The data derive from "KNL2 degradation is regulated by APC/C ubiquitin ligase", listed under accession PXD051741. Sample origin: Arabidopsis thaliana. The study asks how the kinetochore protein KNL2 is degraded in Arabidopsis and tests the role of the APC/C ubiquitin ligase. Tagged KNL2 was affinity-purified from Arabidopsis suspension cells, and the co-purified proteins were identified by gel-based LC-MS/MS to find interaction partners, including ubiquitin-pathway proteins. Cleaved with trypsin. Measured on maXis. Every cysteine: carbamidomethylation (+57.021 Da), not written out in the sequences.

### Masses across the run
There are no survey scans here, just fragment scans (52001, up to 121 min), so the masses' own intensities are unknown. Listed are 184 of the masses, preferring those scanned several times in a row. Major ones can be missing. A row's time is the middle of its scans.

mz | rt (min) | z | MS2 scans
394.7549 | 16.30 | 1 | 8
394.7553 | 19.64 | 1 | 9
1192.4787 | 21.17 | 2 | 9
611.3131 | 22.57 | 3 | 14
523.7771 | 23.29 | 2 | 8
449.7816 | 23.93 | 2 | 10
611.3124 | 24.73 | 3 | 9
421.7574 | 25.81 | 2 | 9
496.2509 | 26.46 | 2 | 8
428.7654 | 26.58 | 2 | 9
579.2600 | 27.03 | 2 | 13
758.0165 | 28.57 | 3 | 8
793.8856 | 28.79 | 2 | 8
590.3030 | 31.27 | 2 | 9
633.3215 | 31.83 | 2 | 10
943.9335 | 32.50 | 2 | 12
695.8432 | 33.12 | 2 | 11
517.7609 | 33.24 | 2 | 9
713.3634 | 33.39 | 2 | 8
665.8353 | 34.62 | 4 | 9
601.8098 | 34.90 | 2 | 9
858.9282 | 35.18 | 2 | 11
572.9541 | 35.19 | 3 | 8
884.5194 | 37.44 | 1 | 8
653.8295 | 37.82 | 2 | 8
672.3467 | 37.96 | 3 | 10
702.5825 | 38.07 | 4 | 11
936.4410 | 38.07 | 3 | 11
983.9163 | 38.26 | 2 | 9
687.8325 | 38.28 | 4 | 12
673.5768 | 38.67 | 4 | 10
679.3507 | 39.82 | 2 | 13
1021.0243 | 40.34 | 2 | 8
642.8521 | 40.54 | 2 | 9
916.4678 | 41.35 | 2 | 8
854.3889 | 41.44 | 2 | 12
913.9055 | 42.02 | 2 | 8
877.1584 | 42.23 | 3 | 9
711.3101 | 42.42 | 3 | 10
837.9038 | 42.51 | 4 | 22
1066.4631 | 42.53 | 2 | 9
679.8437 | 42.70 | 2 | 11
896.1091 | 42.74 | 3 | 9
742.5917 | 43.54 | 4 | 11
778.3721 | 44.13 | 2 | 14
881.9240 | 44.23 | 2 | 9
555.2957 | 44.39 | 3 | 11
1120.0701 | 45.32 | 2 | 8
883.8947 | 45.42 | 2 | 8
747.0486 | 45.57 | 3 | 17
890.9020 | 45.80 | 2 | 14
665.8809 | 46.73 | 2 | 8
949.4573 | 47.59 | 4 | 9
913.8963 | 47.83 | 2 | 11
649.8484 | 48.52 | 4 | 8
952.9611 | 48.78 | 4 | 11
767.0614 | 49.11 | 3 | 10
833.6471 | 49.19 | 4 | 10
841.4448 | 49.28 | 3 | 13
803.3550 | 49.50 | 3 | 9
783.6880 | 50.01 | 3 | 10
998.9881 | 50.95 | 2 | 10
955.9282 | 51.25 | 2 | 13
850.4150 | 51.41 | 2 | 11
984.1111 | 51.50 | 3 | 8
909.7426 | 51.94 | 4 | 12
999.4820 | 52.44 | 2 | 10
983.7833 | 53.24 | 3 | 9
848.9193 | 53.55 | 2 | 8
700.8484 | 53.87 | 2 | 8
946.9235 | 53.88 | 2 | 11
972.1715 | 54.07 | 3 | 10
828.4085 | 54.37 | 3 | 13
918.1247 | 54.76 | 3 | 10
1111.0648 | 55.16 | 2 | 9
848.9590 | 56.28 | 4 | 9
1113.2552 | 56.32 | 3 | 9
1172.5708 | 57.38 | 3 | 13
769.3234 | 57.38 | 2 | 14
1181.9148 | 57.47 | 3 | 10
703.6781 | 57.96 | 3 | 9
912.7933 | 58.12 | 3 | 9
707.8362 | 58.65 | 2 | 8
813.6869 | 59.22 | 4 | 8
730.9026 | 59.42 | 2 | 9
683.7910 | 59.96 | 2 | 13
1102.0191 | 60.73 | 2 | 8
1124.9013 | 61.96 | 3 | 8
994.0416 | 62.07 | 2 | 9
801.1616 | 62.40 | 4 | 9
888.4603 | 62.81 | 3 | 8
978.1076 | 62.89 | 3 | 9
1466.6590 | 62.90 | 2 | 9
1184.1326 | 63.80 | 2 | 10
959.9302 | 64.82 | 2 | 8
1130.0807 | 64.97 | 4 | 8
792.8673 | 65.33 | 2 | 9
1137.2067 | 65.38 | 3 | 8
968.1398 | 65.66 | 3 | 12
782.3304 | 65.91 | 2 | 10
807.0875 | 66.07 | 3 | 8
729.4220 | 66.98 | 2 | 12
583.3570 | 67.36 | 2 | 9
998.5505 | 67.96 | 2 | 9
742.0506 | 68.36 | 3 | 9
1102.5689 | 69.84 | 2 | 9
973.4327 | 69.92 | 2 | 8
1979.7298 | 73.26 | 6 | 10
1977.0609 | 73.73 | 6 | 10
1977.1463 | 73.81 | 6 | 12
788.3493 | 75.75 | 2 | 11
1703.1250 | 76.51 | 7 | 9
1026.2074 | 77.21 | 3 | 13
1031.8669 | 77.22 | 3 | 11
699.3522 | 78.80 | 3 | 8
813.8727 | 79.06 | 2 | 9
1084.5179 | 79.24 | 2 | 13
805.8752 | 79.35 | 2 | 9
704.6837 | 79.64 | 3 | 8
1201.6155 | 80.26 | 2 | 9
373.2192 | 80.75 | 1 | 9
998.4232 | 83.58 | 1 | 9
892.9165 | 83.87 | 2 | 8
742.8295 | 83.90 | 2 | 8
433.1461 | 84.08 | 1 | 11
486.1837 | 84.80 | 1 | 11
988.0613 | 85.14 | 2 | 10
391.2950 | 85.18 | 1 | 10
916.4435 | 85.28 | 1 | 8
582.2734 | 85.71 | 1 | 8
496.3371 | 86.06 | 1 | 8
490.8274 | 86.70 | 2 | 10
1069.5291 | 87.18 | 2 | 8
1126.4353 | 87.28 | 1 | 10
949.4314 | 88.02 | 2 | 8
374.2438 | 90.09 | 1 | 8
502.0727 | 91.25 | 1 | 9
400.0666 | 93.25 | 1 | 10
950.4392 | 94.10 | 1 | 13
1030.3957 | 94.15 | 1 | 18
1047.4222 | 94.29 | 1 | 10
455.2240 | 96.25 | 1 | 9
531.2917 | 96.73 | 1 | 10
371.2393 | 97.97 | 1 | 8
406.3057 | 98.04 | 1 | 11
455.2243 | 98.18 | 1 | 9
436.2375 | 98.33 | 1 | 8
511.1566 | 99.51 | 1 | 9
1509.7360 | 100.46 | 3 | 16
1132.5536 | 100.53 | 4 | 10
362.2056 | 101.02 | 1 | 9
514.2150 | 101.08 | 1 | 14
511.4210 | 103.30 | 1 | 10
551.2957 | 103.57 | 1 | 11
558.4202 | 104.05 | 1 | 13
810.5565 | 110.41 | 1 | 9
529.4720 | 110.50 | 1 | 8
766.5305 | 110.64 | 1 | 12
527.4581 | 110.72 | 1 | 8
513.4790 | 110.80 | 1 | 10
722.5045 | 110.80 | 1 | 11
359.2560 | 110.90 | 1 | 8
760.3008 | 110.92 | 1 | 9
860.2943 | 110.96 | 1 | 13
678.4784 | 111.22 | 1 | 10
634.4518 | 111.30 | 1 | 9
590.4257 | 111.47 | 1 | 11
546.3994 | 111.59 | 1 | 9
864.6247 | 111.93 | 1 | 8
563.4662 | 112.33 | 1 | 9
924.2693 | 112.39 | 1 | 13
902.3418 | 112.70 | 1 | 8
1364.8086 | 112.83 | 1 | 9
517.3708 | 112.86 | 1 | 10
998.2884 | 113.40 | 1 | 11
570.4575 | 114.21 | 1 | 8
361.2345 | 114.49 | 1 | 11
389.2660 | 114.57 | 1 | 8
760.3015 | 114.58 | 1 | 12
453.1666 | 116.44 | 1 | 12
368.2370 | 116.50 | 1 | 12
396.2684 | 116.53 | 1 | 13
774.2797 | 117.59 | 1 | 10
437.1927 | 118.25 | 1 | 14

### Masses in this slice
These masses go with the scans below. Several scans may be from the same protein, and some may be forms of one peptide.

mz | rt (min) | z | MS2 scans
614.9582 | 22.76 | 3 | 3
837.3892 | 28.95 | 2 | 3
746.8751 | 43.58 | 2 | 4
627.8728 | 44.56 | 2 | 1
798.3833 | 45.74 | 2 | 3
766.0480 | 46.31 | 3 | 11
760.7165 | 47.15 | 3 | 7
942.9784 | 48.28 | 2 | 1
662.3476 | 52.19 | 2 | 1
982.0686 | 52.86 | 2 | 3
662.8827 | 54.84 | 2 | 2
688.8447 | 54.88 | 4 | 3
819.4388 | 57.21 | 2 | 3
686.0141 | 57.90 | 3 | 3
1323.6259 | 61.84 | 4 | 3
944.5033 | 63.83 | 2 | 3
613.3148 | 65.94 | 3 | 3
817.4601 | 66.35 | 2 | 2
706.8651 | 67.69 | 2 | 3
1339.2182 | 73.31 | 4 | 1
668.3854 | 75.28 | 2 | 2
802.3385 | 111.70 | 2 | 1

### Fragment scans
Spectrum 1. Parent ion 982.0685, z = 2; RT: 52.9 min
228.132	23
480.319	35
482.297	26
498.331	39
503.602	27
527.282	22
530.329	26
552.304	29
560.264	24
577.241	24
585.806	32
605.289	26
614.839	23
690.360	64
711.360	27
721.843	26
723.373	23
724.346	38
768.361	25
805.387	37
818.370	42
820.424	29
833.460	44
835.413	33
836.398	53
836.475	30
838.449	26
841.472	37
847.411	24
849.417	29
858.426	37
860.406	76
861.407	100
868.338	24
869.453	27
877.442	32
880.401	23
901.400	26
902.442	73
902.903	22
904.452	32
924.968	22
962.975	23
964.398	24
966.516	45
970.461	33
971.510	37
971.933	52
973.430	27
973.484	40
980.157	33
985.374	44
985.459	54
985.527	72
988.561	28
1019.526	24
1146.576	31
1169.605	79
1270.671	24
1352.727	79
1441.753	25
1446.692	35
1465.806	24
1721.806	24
Peaks accounted for:
480.319: b5-H2O
498.331: b5
530.329: y4
833.460: y15(2+)
1352.727: y12
1465.806: y13
Top candidate: AIISLIGNVQHSSLILER [60%]; alternatively none of these [40%]
Protein: Aspartokinase 1, chloroplastic (AK1, Q9LYU8), if the peptide is right

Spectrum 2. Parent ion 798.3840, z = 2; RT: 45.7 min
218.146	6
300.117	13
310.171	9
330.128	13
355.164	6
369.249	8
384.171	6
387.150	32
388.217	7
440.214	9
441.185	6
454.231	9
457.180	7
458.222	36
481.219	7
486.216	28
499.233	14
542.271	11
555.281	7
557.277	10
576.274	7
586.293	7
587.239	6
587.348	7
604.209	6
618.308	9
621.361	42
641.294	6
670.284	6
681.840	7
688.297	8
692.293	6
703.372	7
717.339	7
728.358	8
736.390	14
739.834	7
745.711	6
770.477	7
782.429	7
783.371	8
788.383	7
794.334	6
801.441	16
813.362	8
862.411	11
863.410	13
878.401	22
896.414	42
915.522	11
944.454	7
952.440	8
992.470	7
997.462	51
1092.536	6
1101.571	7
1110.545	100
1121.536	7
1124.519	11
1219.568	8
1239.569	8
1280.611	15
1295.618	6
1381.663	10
Peaks accounted for:
310.171: y2
330.128: b3
387.150: b4
458.222: a5
486.216: b5
499.233: y8(2+)
621.361: y5
736.390: y6
878.401: y7-H2O
896.414: y7
997.462: y8
1092.536: y9-H2O
1110.545: y9
1381.663: y12
Top candidate: DVDGVLTCDPTIYK [99%]
Protein: Aspartokinase 1, chloroplastic (AK1, Q9LYU8)

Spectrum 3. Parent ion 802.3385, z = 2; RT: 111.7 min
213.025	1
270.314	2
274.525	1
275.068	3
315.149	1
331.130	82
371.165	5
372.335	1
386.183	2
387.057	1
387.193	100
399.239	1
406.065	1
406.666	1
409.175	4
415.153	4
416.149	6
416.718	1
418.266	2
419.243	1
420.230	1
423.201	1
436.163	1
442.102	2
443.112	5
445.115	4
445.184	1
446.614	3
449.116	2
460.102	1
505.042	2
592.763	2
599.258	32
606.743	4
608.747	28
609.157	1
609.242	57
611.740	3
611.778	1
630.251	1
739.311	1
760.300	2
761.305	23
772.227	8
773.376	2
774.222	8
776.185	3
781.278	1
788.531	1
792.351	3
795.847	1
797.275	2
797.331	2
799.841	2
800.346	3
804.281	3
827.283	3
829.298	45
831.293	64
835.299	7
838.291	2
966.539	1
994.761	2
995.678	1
Peaks accounted for: -
Top candidate: unassigned

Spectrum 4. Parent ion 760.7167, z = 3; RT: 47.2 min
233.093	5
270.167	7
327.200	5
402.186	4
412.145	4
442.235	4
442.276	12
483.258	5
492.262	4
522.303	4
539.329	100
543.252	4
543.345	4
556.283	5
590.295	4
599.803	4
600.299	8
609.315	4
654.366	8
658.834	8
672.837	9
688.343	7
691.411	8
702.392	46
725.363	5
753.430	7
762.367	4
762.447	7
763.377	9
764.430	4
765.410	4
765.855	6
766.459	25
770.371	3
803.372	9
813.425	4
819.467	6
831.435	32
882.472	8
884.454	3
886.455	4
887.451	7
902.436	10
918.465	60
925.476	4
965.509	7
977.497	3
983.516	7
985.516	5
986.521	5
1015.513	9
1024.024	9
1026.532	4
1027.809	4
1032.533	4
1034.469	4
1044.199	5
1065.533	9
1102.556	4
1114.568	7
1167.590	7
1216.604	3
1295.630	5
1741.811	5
Peaks accounted for:
233.093: b2
270.167: y5(2+)
327.200: PTK internal
442.276: y4
522.303: y5-NH3
539.329: y5
654.366: PTKPMV internal
672.837: b12-H2O(2+)
702.392: y6
725.363: b13(2+)
813.425: y7-H2O
831.435: y7
886.455: b8
918.465: y8
925.476: y16(2+)
985.516: b9
986.521: b9 13C
1015.513: y18-H2O(2+)
1065.533: y9
1114.568: b10
1295.630: y11
1741.811: b15
Top candidate: MTPTKPMVVETFSEYPPLGR [99%]
Protein: Elongation factor 1-alpha 1 (A1, P0DH99)

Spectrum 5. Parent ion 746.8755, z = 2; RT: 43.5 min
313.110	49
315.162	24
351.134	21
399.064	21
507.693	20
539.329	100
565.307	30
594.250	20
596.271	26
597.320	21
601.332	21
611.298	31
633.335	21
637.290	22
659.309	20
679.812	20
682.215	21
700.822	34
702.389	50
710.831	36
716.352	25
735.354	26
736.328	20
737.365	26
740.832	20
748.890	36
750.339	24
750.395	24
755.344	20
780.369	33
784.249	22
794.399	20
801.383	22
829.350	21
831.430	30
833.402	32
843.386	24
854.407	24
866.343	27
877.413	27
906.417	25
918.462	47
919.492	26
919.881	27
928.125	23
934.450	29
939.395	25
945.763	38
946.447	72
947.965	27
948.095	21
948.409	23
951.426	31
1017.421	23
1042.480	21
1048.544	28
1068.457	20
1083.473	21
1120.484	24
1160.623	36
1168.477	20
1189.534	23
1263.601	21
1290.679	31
Peaks accounted for:
1048.544: y10
1290.679: y12
Top candidate: AMIEAGELVGAFER [45%]; alternatively none of these [55%]
Protein: Uncharacterized protein (C24_LOCUS25366, A0A5S9YDF2), if the peptide is right

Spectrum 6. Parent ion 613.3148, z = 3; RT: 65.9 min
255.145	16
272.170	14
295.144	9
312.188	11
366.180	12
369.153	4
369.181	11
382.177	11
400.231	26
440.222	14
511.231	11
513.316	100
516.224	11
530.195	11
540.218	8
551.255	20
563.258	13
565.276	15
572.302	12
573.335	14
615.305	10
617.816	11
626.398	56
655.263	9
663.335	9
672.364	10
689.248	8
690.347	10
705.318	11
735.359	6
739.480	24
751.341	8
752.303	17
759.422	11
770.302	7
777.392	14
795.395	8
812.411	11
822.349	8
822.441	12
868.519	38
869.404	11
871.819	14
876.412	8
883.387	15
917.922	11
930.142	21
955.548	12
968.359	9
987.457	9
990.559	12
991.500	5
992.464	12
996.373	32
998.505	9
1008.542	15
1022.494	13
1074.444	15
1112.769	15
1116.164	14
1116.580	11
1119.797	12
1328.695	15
Peaks accounted for:
255.145: y2-NH3
272.170: y2
382.177: b3
400.231: y3
513.316: y4
626.398: y5
655.263: b6
739.480: y6
752.303: b7-H2O
770.302: b7
868.519: y7
883.387: b8
955.548: y8
Top candidate: SFFESGDLSELLIQPR [99%]
Protein: Aspartokinase 1, chloroplastic (AK1, Q9LYU8)

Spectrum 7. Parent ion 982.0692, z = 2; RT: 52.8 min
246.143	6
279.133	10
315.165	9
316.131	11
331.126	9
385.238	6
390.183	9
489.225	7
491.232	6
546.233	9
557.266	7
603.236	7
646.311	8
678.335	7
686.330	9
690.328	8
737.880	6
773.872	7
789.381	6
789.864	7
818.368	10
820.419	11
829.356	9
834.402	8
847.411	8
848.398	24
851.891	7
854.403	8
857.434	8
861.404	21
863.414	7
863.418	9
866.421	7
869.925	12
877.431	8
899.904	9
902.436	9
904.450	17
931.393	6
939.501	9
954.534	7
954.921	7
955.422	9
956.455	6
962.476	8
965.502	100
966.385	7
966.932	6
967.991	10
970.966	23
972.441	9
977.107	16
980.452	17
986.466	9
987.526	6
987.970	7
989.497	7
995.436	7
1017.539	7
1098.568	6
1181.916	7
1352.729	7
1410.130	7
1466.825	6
Peaks accounted for:
385.238: b4
954.534: y8
1352.729: y12
Top candidate: AIISLIGNVQHSSLILER [60%]; alternatively none of these [40%]
Protein: Aspartokinase 1, chloroplastic (AK1, Q9LYU8), if the peptide is right

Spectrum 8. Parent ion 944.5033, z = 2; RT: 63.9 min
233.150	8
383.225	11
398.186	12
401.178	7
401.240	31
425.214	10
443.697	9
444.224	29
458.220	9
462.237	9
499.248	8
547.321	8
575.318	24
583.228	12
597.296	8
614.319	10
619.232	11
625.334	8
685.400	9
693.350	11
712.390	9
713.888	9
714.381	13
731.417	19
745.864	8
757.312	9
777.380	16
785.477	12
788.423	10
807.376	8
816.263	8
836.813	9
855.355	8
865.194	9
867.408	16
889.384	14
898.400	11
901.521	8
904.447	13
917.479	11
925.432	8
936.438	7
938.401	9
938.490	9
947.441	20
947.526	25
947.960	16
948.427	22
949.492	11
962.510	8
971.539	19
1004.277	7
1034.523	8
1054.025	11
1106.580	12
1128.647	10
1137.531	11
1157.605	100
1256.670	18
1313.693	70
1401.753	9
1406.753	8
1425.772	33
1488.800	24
Peaks accounted for:
444.224: b4-H2O
462.237: b4
547.321: a5
575.318: b5
713.888: y14(2+)
714.381: b7-NH3
731.417: b7
785.477: y7
788.423: b8
917.479: b9
971.539: y9
1157.605: y11
1256.670: y12
1313.693: y13
Top candidate: NFSLLGVGEGEDSPLLLK [90%]
Protein: hypothetical protein (AT9943_LOCUS16536, A0A7G2F559)

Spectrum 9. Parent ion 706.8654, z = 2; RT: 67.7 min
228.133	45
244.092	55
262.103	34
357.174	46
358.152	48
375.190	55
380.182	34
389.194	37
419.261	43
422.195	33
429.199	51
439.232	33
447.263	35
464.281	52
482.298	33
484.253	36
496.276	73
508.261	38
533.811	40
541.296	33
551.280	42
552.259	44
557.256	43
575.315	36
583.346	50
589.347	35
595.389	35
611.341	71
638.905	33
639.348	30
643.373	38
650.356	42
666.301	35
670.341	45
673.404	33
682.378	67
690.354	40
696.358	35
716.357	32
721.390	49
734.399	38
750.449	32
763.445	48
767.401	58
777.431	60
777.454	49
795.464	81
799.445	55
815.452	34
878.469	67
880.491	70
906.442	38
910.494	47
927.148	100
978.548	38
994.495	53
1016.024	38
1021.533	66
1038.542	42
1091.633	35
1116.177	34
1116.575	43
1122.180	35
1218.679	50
Peaks accounted for:
228.133: a3
244.092: y2-H2O
262.103: y2
357.174: y3-H2O
375.190: y3
429.199: EALD internal
464.281: b5-H2O
482.298: b5
583.346: a6
611.341: b6
682.378: b7
777.454: b8-H2O
795.464: b8
910.494: b9
1021.533: b10-NH3
1038.542: b10
Top candidate: GPTLLEALDQINE [99%]
Protein: Elongation factor 1-alpha 1 (A1, P0DH99)

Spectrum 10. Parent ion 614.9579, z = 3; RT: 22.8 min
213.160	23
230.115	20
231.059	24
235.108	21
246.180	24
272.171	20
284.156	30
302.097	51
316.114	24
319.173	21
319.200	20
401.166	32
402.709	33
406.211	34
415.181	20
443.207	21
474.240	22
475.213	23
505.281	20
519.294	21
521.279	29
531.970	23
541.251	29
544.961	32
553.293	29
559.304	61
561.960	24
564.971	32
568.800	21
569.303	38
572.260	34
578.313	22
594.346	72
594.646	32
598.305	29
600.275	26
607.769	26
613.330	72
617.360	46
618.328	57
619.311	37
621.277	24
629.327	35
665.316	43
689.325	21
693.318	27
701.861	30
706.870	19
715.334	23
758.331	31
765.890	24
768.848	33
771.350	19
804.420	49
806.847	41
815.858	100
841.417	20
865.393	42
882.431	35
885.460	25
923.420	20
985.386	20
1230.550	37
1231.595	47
Peaks accounted for:
213.160: b2
246.180: y2
302.097: DDA internal
401.166: VDDA internal
406.211: y3
443.207: b4
505.281: y4
572.260: y11(2+)
665.316: y13(2+)
806.847: y16-H2O(2+)
815.858: y16(2+)
865.393: y17(2+)
1230.550: y12
Top candidate: IVDDAVSGGGNHESVCVK [99%]
Protein: Cytoplasmic tRNA 2-thiolation protein 2 (CTU2, O65628)

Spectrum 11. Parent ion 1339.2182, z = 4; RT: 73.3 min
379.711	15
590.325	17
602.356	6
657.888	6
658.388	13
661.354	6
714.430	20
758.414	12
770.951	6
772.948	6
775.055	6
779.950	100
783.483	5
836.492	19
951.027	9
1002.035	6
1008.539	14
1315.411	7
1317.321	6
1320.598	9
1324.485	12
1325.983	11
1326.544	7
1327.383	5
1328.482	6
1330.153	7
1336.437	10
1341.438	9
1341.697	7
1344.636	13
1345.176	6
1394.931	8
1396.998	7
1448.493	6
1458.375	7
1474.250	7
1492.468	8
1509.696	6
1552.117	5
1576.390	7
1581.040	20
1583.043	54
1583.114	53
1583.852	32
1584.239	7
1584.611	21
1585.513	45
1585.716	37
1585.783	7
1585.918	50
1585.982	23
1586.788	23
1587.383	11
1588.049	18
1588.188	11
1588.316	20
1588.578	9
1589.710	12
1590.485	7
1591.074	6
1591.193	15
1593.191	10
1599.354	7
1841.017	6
Peaks accounted for: -
Top candidate: unknown

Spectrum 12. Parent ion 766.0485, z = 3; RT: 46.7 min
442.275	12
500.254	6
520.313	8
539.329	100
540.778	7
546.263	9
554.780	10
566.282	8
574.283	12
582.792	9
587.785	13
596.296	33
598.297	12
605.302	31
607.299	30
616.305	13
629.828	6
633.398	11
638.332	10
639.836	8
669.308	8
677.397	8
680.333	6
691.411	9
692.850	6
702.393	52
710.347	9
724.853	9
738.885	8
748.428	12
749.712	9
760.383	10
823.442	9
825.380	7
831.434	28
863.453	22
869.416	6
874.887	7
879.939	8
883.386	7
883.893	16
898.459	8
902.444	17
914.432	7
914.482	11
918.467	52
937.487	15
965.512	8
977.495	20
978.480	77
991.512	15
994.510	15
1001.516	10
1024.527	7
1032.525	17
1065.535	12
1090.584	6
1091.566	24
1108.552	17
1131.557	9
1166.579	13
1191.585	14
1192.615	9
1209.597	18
Relative to scan 4, this peptide measures about 16.00 Da heavier. Shared peaks include scan 4's y4, y5, y6, y7, y8 and y9. Moved by the same mass: scan 4's b8 to 902.444, b9 to 1001.516.
Peaks accounted for:
442.275: y4
539.329: y5
607.299: b11-H2O(2+)
616.305: b11(2+)
638.332: b6-H2O
702.393: y6
831.434: y7
902.444: b8
918.467: y8
1001.516: b9
1032.525: y18(2+)
1065.535: y9
1166.579: y10
Top candidate: MTPTKPM(ox)VVETFSEYPPLGR [95%]
Protein: Elongation factor 1-alpha 1 (A1, P0DH99)

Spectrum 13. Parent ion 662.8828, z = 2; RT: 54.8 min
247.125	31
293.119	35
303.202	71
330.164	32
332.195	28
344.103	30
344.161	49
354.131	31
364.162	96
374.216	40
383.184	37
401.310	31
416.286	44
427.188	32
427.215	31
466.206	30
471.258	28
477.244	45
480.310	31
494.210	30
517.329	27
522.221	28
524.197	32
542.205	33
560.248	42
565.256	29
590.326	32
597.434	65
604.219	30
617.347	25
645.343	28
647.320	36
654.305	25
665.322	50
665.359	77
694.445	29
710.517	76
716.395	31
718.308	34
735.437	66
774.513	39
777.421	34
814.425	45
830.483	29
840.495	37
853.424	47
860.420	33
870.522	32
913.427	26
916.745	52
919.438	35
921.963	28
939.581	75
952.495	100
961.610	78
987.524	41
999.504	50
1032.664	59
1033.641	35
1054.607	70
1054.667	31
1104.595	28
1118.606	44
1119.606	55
Peaks accounted for:
293.119: b2
303.202: y3
332.195: LAF internal
364.162: b3
416.286: y4
477.244: b4
517.329: y5
590.326: b5
735.437: y7
961.610: y9
1032.664: y10
Top candidate: (+26)-EHALLAFTLGVK [85%]; alternatively none of these [15%]
Protein: Elongation factor 1-alpha 1 (A1, P0DH99)

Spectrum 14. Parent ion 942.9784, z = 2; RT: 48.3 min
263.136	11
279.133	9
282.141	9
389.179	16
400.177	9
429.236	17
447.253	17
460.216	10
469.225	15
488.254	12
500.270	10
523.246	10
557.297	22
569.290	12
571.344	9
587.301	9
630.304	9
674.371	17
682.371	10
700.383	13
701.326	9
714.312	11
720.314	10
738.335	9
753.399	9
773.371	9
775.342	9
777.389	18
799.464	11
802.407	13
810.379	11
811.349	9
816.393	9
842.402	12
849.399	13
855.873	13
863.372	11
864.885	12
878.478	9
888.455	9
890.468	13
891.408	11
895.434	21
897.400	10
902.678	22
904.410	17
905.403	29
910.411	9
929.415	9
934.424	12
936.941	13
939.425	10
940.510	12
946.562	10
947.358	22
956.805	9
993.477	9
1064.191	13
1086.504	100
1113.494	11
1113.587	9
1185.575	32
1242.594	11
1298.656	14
Peaks accounted for:
429.236: b4
569.290: b6-H2O
587.301: b6
682.371: b7-H2O
700.383: b7
799.464: b8
1086.504: y9
1185.575: y10
1298.656: y11
Top candidate: ETVVSAIVPVDEVEENR [90%]
Protein: Probable WRKY transcription factor 32 (WRKY32, P59583)

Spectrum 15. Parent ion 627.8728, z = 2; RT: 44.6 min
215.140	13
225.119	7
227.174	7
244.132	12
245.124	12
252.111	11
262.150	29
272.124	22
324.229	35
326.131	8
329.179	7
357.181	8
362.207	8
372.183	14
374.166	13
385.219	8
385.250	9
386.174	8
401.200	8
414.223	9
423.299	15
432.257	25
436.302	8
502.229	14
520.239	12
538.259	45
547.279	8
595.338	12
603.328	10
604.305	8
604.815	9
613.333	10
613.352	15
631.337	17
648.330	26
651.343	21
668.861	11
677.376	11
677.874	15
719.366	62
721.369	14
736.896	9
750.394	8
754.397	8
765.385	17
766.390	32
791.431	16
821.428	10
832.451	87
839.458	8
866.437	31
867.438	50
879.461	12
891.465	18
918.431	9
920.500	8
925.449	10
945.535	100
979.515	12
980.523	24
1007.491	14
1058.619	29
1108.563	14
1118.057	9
Peaks accounted for:
245.124: y2-NH3
262.150: y2
324.229: PIL internal
401.200: LATD internal
423.299: b4
432.257: y4
547.279: y5
648.330: y6
719.366: y7
832.451: y8
945.535: y9
1058.619: y10
Top candidate: VPILLATDVASR [99%]
Protein: DEAD-box ATP-dependent RNA helicase 36 (RH36, Q9SA27)

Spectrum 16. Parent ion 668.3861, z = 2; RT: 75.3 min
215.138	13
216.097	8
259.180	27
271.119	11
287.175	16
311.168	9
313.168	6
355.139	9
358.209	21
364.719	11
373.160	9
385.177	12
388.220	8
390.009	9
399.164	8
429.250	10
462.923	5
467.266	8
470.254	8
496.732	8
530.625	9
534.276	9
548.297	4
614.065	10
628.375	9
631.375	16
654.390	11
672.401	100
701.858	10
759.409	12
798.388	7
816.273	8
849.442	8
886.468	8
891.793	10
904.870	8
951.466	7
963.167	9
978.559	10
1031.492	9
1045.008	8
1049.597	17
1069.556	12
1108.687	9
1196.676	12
Peaks accounted for:
259.180: a2
287.175: b2
358.209: b3
429.250: b4
631.375: y6
978.559: y9
1049.597: y10
Top candidate: (+26)-IFAAYLNTIGVK [40%]; alternatively none of these [60%]
Protein: Aspartokinase 1, chloroplastic (AK1, Q9LYU8), if the peptide is right

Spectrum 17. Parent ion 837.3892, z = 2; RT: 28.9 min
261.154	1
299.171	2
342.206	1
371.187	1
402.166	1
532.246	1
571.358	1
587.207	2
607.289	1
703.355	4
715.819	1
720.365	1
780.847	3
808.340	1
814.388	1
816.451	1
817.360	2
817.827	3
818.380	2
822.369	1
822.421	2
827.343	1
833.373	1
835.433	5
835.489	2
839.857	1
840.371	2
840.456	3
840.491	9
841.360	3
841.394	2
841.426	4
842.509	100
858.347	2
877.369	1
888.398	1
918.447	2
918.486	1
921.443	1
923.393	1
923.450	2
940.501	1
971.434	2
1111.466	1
Peaks accounted for:
703.355: y6
780.847: y14(2+)
971.434: b9
Top candidate: IPETDDSNVPMATQR [60%]; alternatively none of these [40%]
Protein: Cytoplasmic tRNA 2-thiolation protein 2 (CTU2, O65628), if the peptide is right

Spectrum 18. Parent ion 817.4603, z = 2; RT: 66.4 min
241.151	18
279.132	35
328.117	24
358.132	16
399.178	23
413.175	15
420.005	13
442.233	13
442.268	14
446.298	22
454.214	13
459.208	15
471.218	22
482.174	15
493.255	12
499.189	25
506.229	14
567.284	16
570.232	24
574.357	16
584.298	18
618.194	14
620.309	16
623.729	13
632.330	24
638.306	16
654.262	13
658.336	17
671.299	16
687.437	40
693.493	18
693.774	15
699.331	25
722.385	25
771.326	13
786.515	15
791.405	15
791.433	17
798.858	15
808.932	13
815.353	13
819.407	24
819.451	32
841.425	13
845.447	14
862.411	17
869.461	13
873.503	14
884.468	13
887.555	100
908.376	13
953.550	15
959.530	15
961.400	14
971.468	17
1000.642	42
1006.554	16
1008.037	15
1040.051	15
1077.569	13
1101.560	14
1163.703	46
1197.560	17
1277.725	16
Peaks accounted for:
442.268: TVLQ internal
446.298: y4
471.218: b4
574.357: y5
687.437: y6
786.515: y7
887.555: y8
1000.642: y9
1163.703: y10
Top candidate: INQDYLTVLQSLVK [99%]
Protein: DNA-directed RNA polymerase subunit beta (AT9943_LOCUS16275, A0A7G2F1C7)

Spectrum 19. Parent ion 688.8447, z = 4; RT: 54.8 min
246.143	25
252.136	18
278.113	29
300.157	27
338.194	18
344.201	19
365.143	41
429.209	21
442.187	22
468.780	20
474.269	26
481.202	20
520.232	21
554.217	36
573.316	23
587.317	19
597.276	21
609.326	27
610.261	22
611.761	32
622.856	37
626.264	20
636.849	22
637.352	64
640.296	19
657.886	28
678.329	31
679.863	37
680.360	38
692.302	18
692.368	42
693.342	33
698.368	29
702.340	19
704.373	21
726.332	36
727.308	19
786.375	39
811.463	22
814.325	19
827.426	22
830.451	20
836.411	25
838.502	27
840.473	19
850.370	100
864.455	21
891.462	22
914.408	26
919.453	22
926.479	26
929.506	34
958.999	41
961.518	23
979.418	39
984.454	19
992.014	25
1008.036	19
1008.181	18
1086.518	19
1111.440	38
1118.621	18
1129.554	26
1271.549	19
Peaks accounted for:
481.202: y8-H2O(2+)
587.317: b10(2+)
636.849: b11(2+)
678.329: y5
692.302: y12(2+)
786.375: y7-CH4SO
850.370: y7
929.506: b8
979.418: y8
1086.518: b20-NH3(2+)
Top candidate: VGYNPDK(me3)IPFVPISGFEGDNM(ox)IER [35%]; alternatively none of these [65%]
Protein: Elongation factor 1-alpha 1 (A1, P0DH99), if the peptide is right

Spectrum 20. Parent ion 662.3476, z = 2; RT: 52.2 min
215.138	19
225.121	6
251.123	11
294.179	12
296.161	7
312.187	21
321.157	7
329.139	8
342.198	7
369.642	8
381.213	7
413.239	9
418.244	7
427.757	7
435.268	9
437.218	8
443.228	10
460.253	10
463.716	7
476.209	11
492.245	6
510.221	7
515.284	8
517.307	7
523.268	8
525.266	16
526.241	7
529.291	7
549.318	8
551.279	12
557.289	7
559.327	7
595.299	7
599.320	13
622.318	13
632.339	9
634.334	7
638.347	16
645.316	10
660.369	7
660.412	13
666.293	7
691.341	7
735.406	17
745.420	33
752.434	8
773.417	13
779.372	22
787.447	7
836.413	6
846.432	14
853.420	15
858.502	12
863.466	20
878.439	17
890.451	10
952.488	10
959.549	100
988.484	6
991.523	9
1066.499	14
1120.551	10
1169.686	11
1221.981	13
Peaks accounted for:
215.138: a2
225.121: b2-H2O
294.179: y2
296.161: b3-H2O
443.228: b4-H2O
551.279: y4
622.318: y5
735.406: y6
745.420: a7
773.417: b7
846.432: y7-NH3
863.466: y7
Top candidate: ELAFQLAEQFK [99%]
Protein: DEAD-box ATP-dependent RNA helicase 36 (RH36, Q9SA27)

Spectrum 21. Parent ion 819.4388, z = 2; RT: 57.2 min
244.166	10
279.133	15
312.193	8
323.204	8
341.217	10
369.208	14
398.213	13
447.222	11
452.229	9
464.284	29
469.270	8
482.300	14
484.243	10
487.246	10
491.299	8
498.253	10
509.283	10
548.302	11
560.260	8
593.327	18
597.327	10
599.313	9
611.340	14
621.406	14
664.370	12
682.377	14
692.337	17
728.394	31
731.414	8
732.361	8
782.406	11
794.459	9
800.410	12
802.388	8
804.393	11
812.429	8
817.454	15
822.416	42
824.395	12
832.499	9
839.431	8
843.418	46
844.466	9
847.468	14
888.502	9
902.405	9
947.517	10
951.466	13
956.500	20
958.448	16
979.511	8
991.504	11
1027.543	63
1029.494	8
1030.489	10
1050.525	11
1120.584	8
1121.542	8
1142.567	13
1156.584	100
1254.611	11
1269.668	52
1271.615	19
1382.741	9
Compared with scan 9, the neutral mass is about 225.15 Da heavier. Recurring here: scan 9's b5, b6 and b7. Shifted by that mass: scan 9's y2 to 487.246 (y4 here).
Peaks accounted for:
244.166: y2
312.193: PTL internal
341.217: a4
369.208: b4
464.284: b5-H2O
482.300: b5
487.246: y4
593.327: b6-H2O
611.340: b6
664.370: b7-H2O
682.377: b7
728.394: y6
843.418: y7
956.500: y8
1027.543: y9
1156.584: y10
1269.668: y11
1382.741: y12
Top candidate: GPTLLEALDQINEPK [99%]
Protein: Elongation factor 1-alpha 1 (A1, P0DH99)

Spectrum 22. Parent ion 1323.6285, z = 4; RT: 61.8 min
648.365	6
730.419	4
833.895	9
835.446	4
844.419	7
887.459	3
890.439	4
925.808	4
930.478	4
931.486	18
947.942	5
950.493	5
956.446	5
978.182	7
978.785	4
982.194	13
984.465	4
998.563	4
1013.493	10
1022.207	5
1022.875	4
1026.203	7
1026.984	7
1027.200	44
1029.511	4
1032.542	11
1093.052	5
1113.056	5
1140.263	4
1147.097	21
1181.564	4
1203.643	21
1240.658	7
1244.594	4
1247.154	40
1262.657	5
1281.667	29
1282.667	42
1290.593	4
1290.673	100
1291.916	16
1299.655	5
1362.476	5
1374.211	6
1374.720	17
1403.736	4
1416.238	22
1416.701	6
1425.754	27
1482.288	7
Peaks accounted for: -
Top candidate: no reliable match

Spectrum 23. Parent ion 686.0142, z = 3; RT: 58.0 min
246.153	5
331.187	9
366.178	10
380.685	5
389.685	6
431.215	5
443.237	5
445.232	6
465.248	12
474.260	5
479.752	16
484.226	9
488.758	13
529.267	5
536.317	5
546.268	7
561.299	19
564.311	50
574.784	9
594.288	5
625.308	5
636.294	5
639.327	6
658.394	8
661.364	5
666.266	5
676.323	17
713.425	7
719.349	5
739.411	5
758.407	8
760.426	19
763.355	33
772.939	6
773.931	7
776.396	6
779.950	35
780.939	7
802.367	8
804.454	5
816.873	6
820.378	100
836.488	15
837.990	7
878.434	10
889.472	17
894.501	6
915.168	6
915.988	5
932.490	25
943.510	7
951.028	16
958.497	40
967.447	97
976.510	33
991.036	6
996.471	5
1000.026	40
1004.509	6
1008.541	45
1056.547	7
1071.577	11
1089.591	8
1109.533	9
Peaks accounted for:
246.153: y2
331.187: b6(2+)
366.178: b3
465.248: b4
474.260: y4
479.752: b9-H2O(2+)
484.226: y9(2+)
488.758: b9(2+)
536.317: a5
561.299: y5
564.311: b5
661.364: b6
676.323: y6
760.426: b7
763.355: y7
802.367: y8-H2O
820.378: y8
889.472: b8
958.497: b9-H2O
967.447: y9
976.510: b9
1071.577: b10-H2O
1089.591: b10
Top candidate: DLHVVPVESIFGSDSLDAR [99%]
Protein: Cytoplasmic tRNA 2-thiolation protein 2 (CTU2, O65628)

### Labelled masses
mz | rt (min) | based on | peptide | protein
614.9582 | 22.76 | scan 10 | IVDDAVSGGGNHESVCVK | CTU2
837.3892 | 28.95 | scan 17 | IPETDDSNVPMATQR (uncertain) | CTU2, if the peptide is right
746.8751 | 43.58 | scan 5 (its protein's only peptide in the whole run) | AMIEAGELVGAFER (only a guess) | Uncharacterized protein (A0A5S9YDF2), if the peptide is right (rests on one peptide)
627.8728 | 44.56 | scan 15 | VPILLATDVASR | RH36
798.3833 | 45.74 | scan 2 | DVDGVLTCDPTIYK | AK1
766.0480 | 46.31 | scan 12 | MTPTKPM(ox)VVETFSEYPPLGR | A1
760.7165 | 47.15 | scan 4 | MTPTKPMVVETFSEYPPLGR | A1
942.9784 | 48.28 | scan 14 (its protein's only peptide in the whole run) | ETVVSAIVPVDEVEENR | WRKY32 (rests on one peptide)
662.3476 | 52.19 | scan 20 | ELAFQLAEQFK | RH36
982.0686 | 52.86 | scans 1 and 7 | AIISLIGNVQHSSLILER (uncertain) | AK1, if the peptide is right
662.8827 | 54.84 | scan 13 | (+26)-EHALLAFTLGVK | A1
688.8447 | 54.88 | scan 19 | VGYNPDK(me3)IPFVPISGFEGDNM(ox)IER (only a guess) | A1, if the peptide is right
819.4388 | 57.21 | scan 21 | GPTLLEALDQINEPK | A1
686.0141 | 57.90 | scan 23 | DLHVVPVESIFGSDSLDAR | CTU2
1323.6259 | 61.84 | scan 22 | unassigned | -
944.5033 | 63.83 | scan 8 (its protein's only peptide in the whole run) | NFSLLGVGEGEDSPLLLK | hypothetical protein (A0A7G2F559) (rests on one peptide)
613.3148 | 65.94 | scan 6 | SFFESGDLSELLIQPR | AK1
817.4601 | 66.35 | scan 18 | INQDYLTVLQSLVK | DNA-directed RNA polymerase subunit beta (A0A7G2F1C7)
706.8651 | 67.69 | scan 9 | GPTLLEALDQINE | A1
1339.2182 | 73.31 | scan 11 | unassigned | -
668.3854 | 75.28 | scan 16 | (+26)-IFAAYLNTIGVK (only a guess) | AK1, if the peptide is right
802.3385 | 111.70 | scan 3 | unassigned | -

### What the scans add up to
- Scans 2 and 6: 2 peptides of Aspartokinase 1, chloroplastic (AK1, Q9LYU8). These scans cover residues 313-326 and 540-555 of its 569 residues. Scans 1, 7 and 16 may belong here too.
- Scans 4, 9, 12, 13 and 21: 4 peptides of Elongation factor 1-alpha 1 (A1, P0DH99). These scans cover residues 135-146, 213-227 and 392-411 of its 449 residues. Scan 19 may belong here too.
- Scans 10 and 23: 2 peptides of Cytoplasmic tRNA 2-thiolation protein 2 (CTU2, O65628). These scans cover residues 23-40 and 167-185 of its 458 residues. Scan 17 may belong here too.
- Scans 15 and 20: 2 peptides of DEAD-box ATP-dependent RNA helicase 36 (RH36, Q9SA27). These scans cover residues 137-147 and 353-364 of its 491 residues.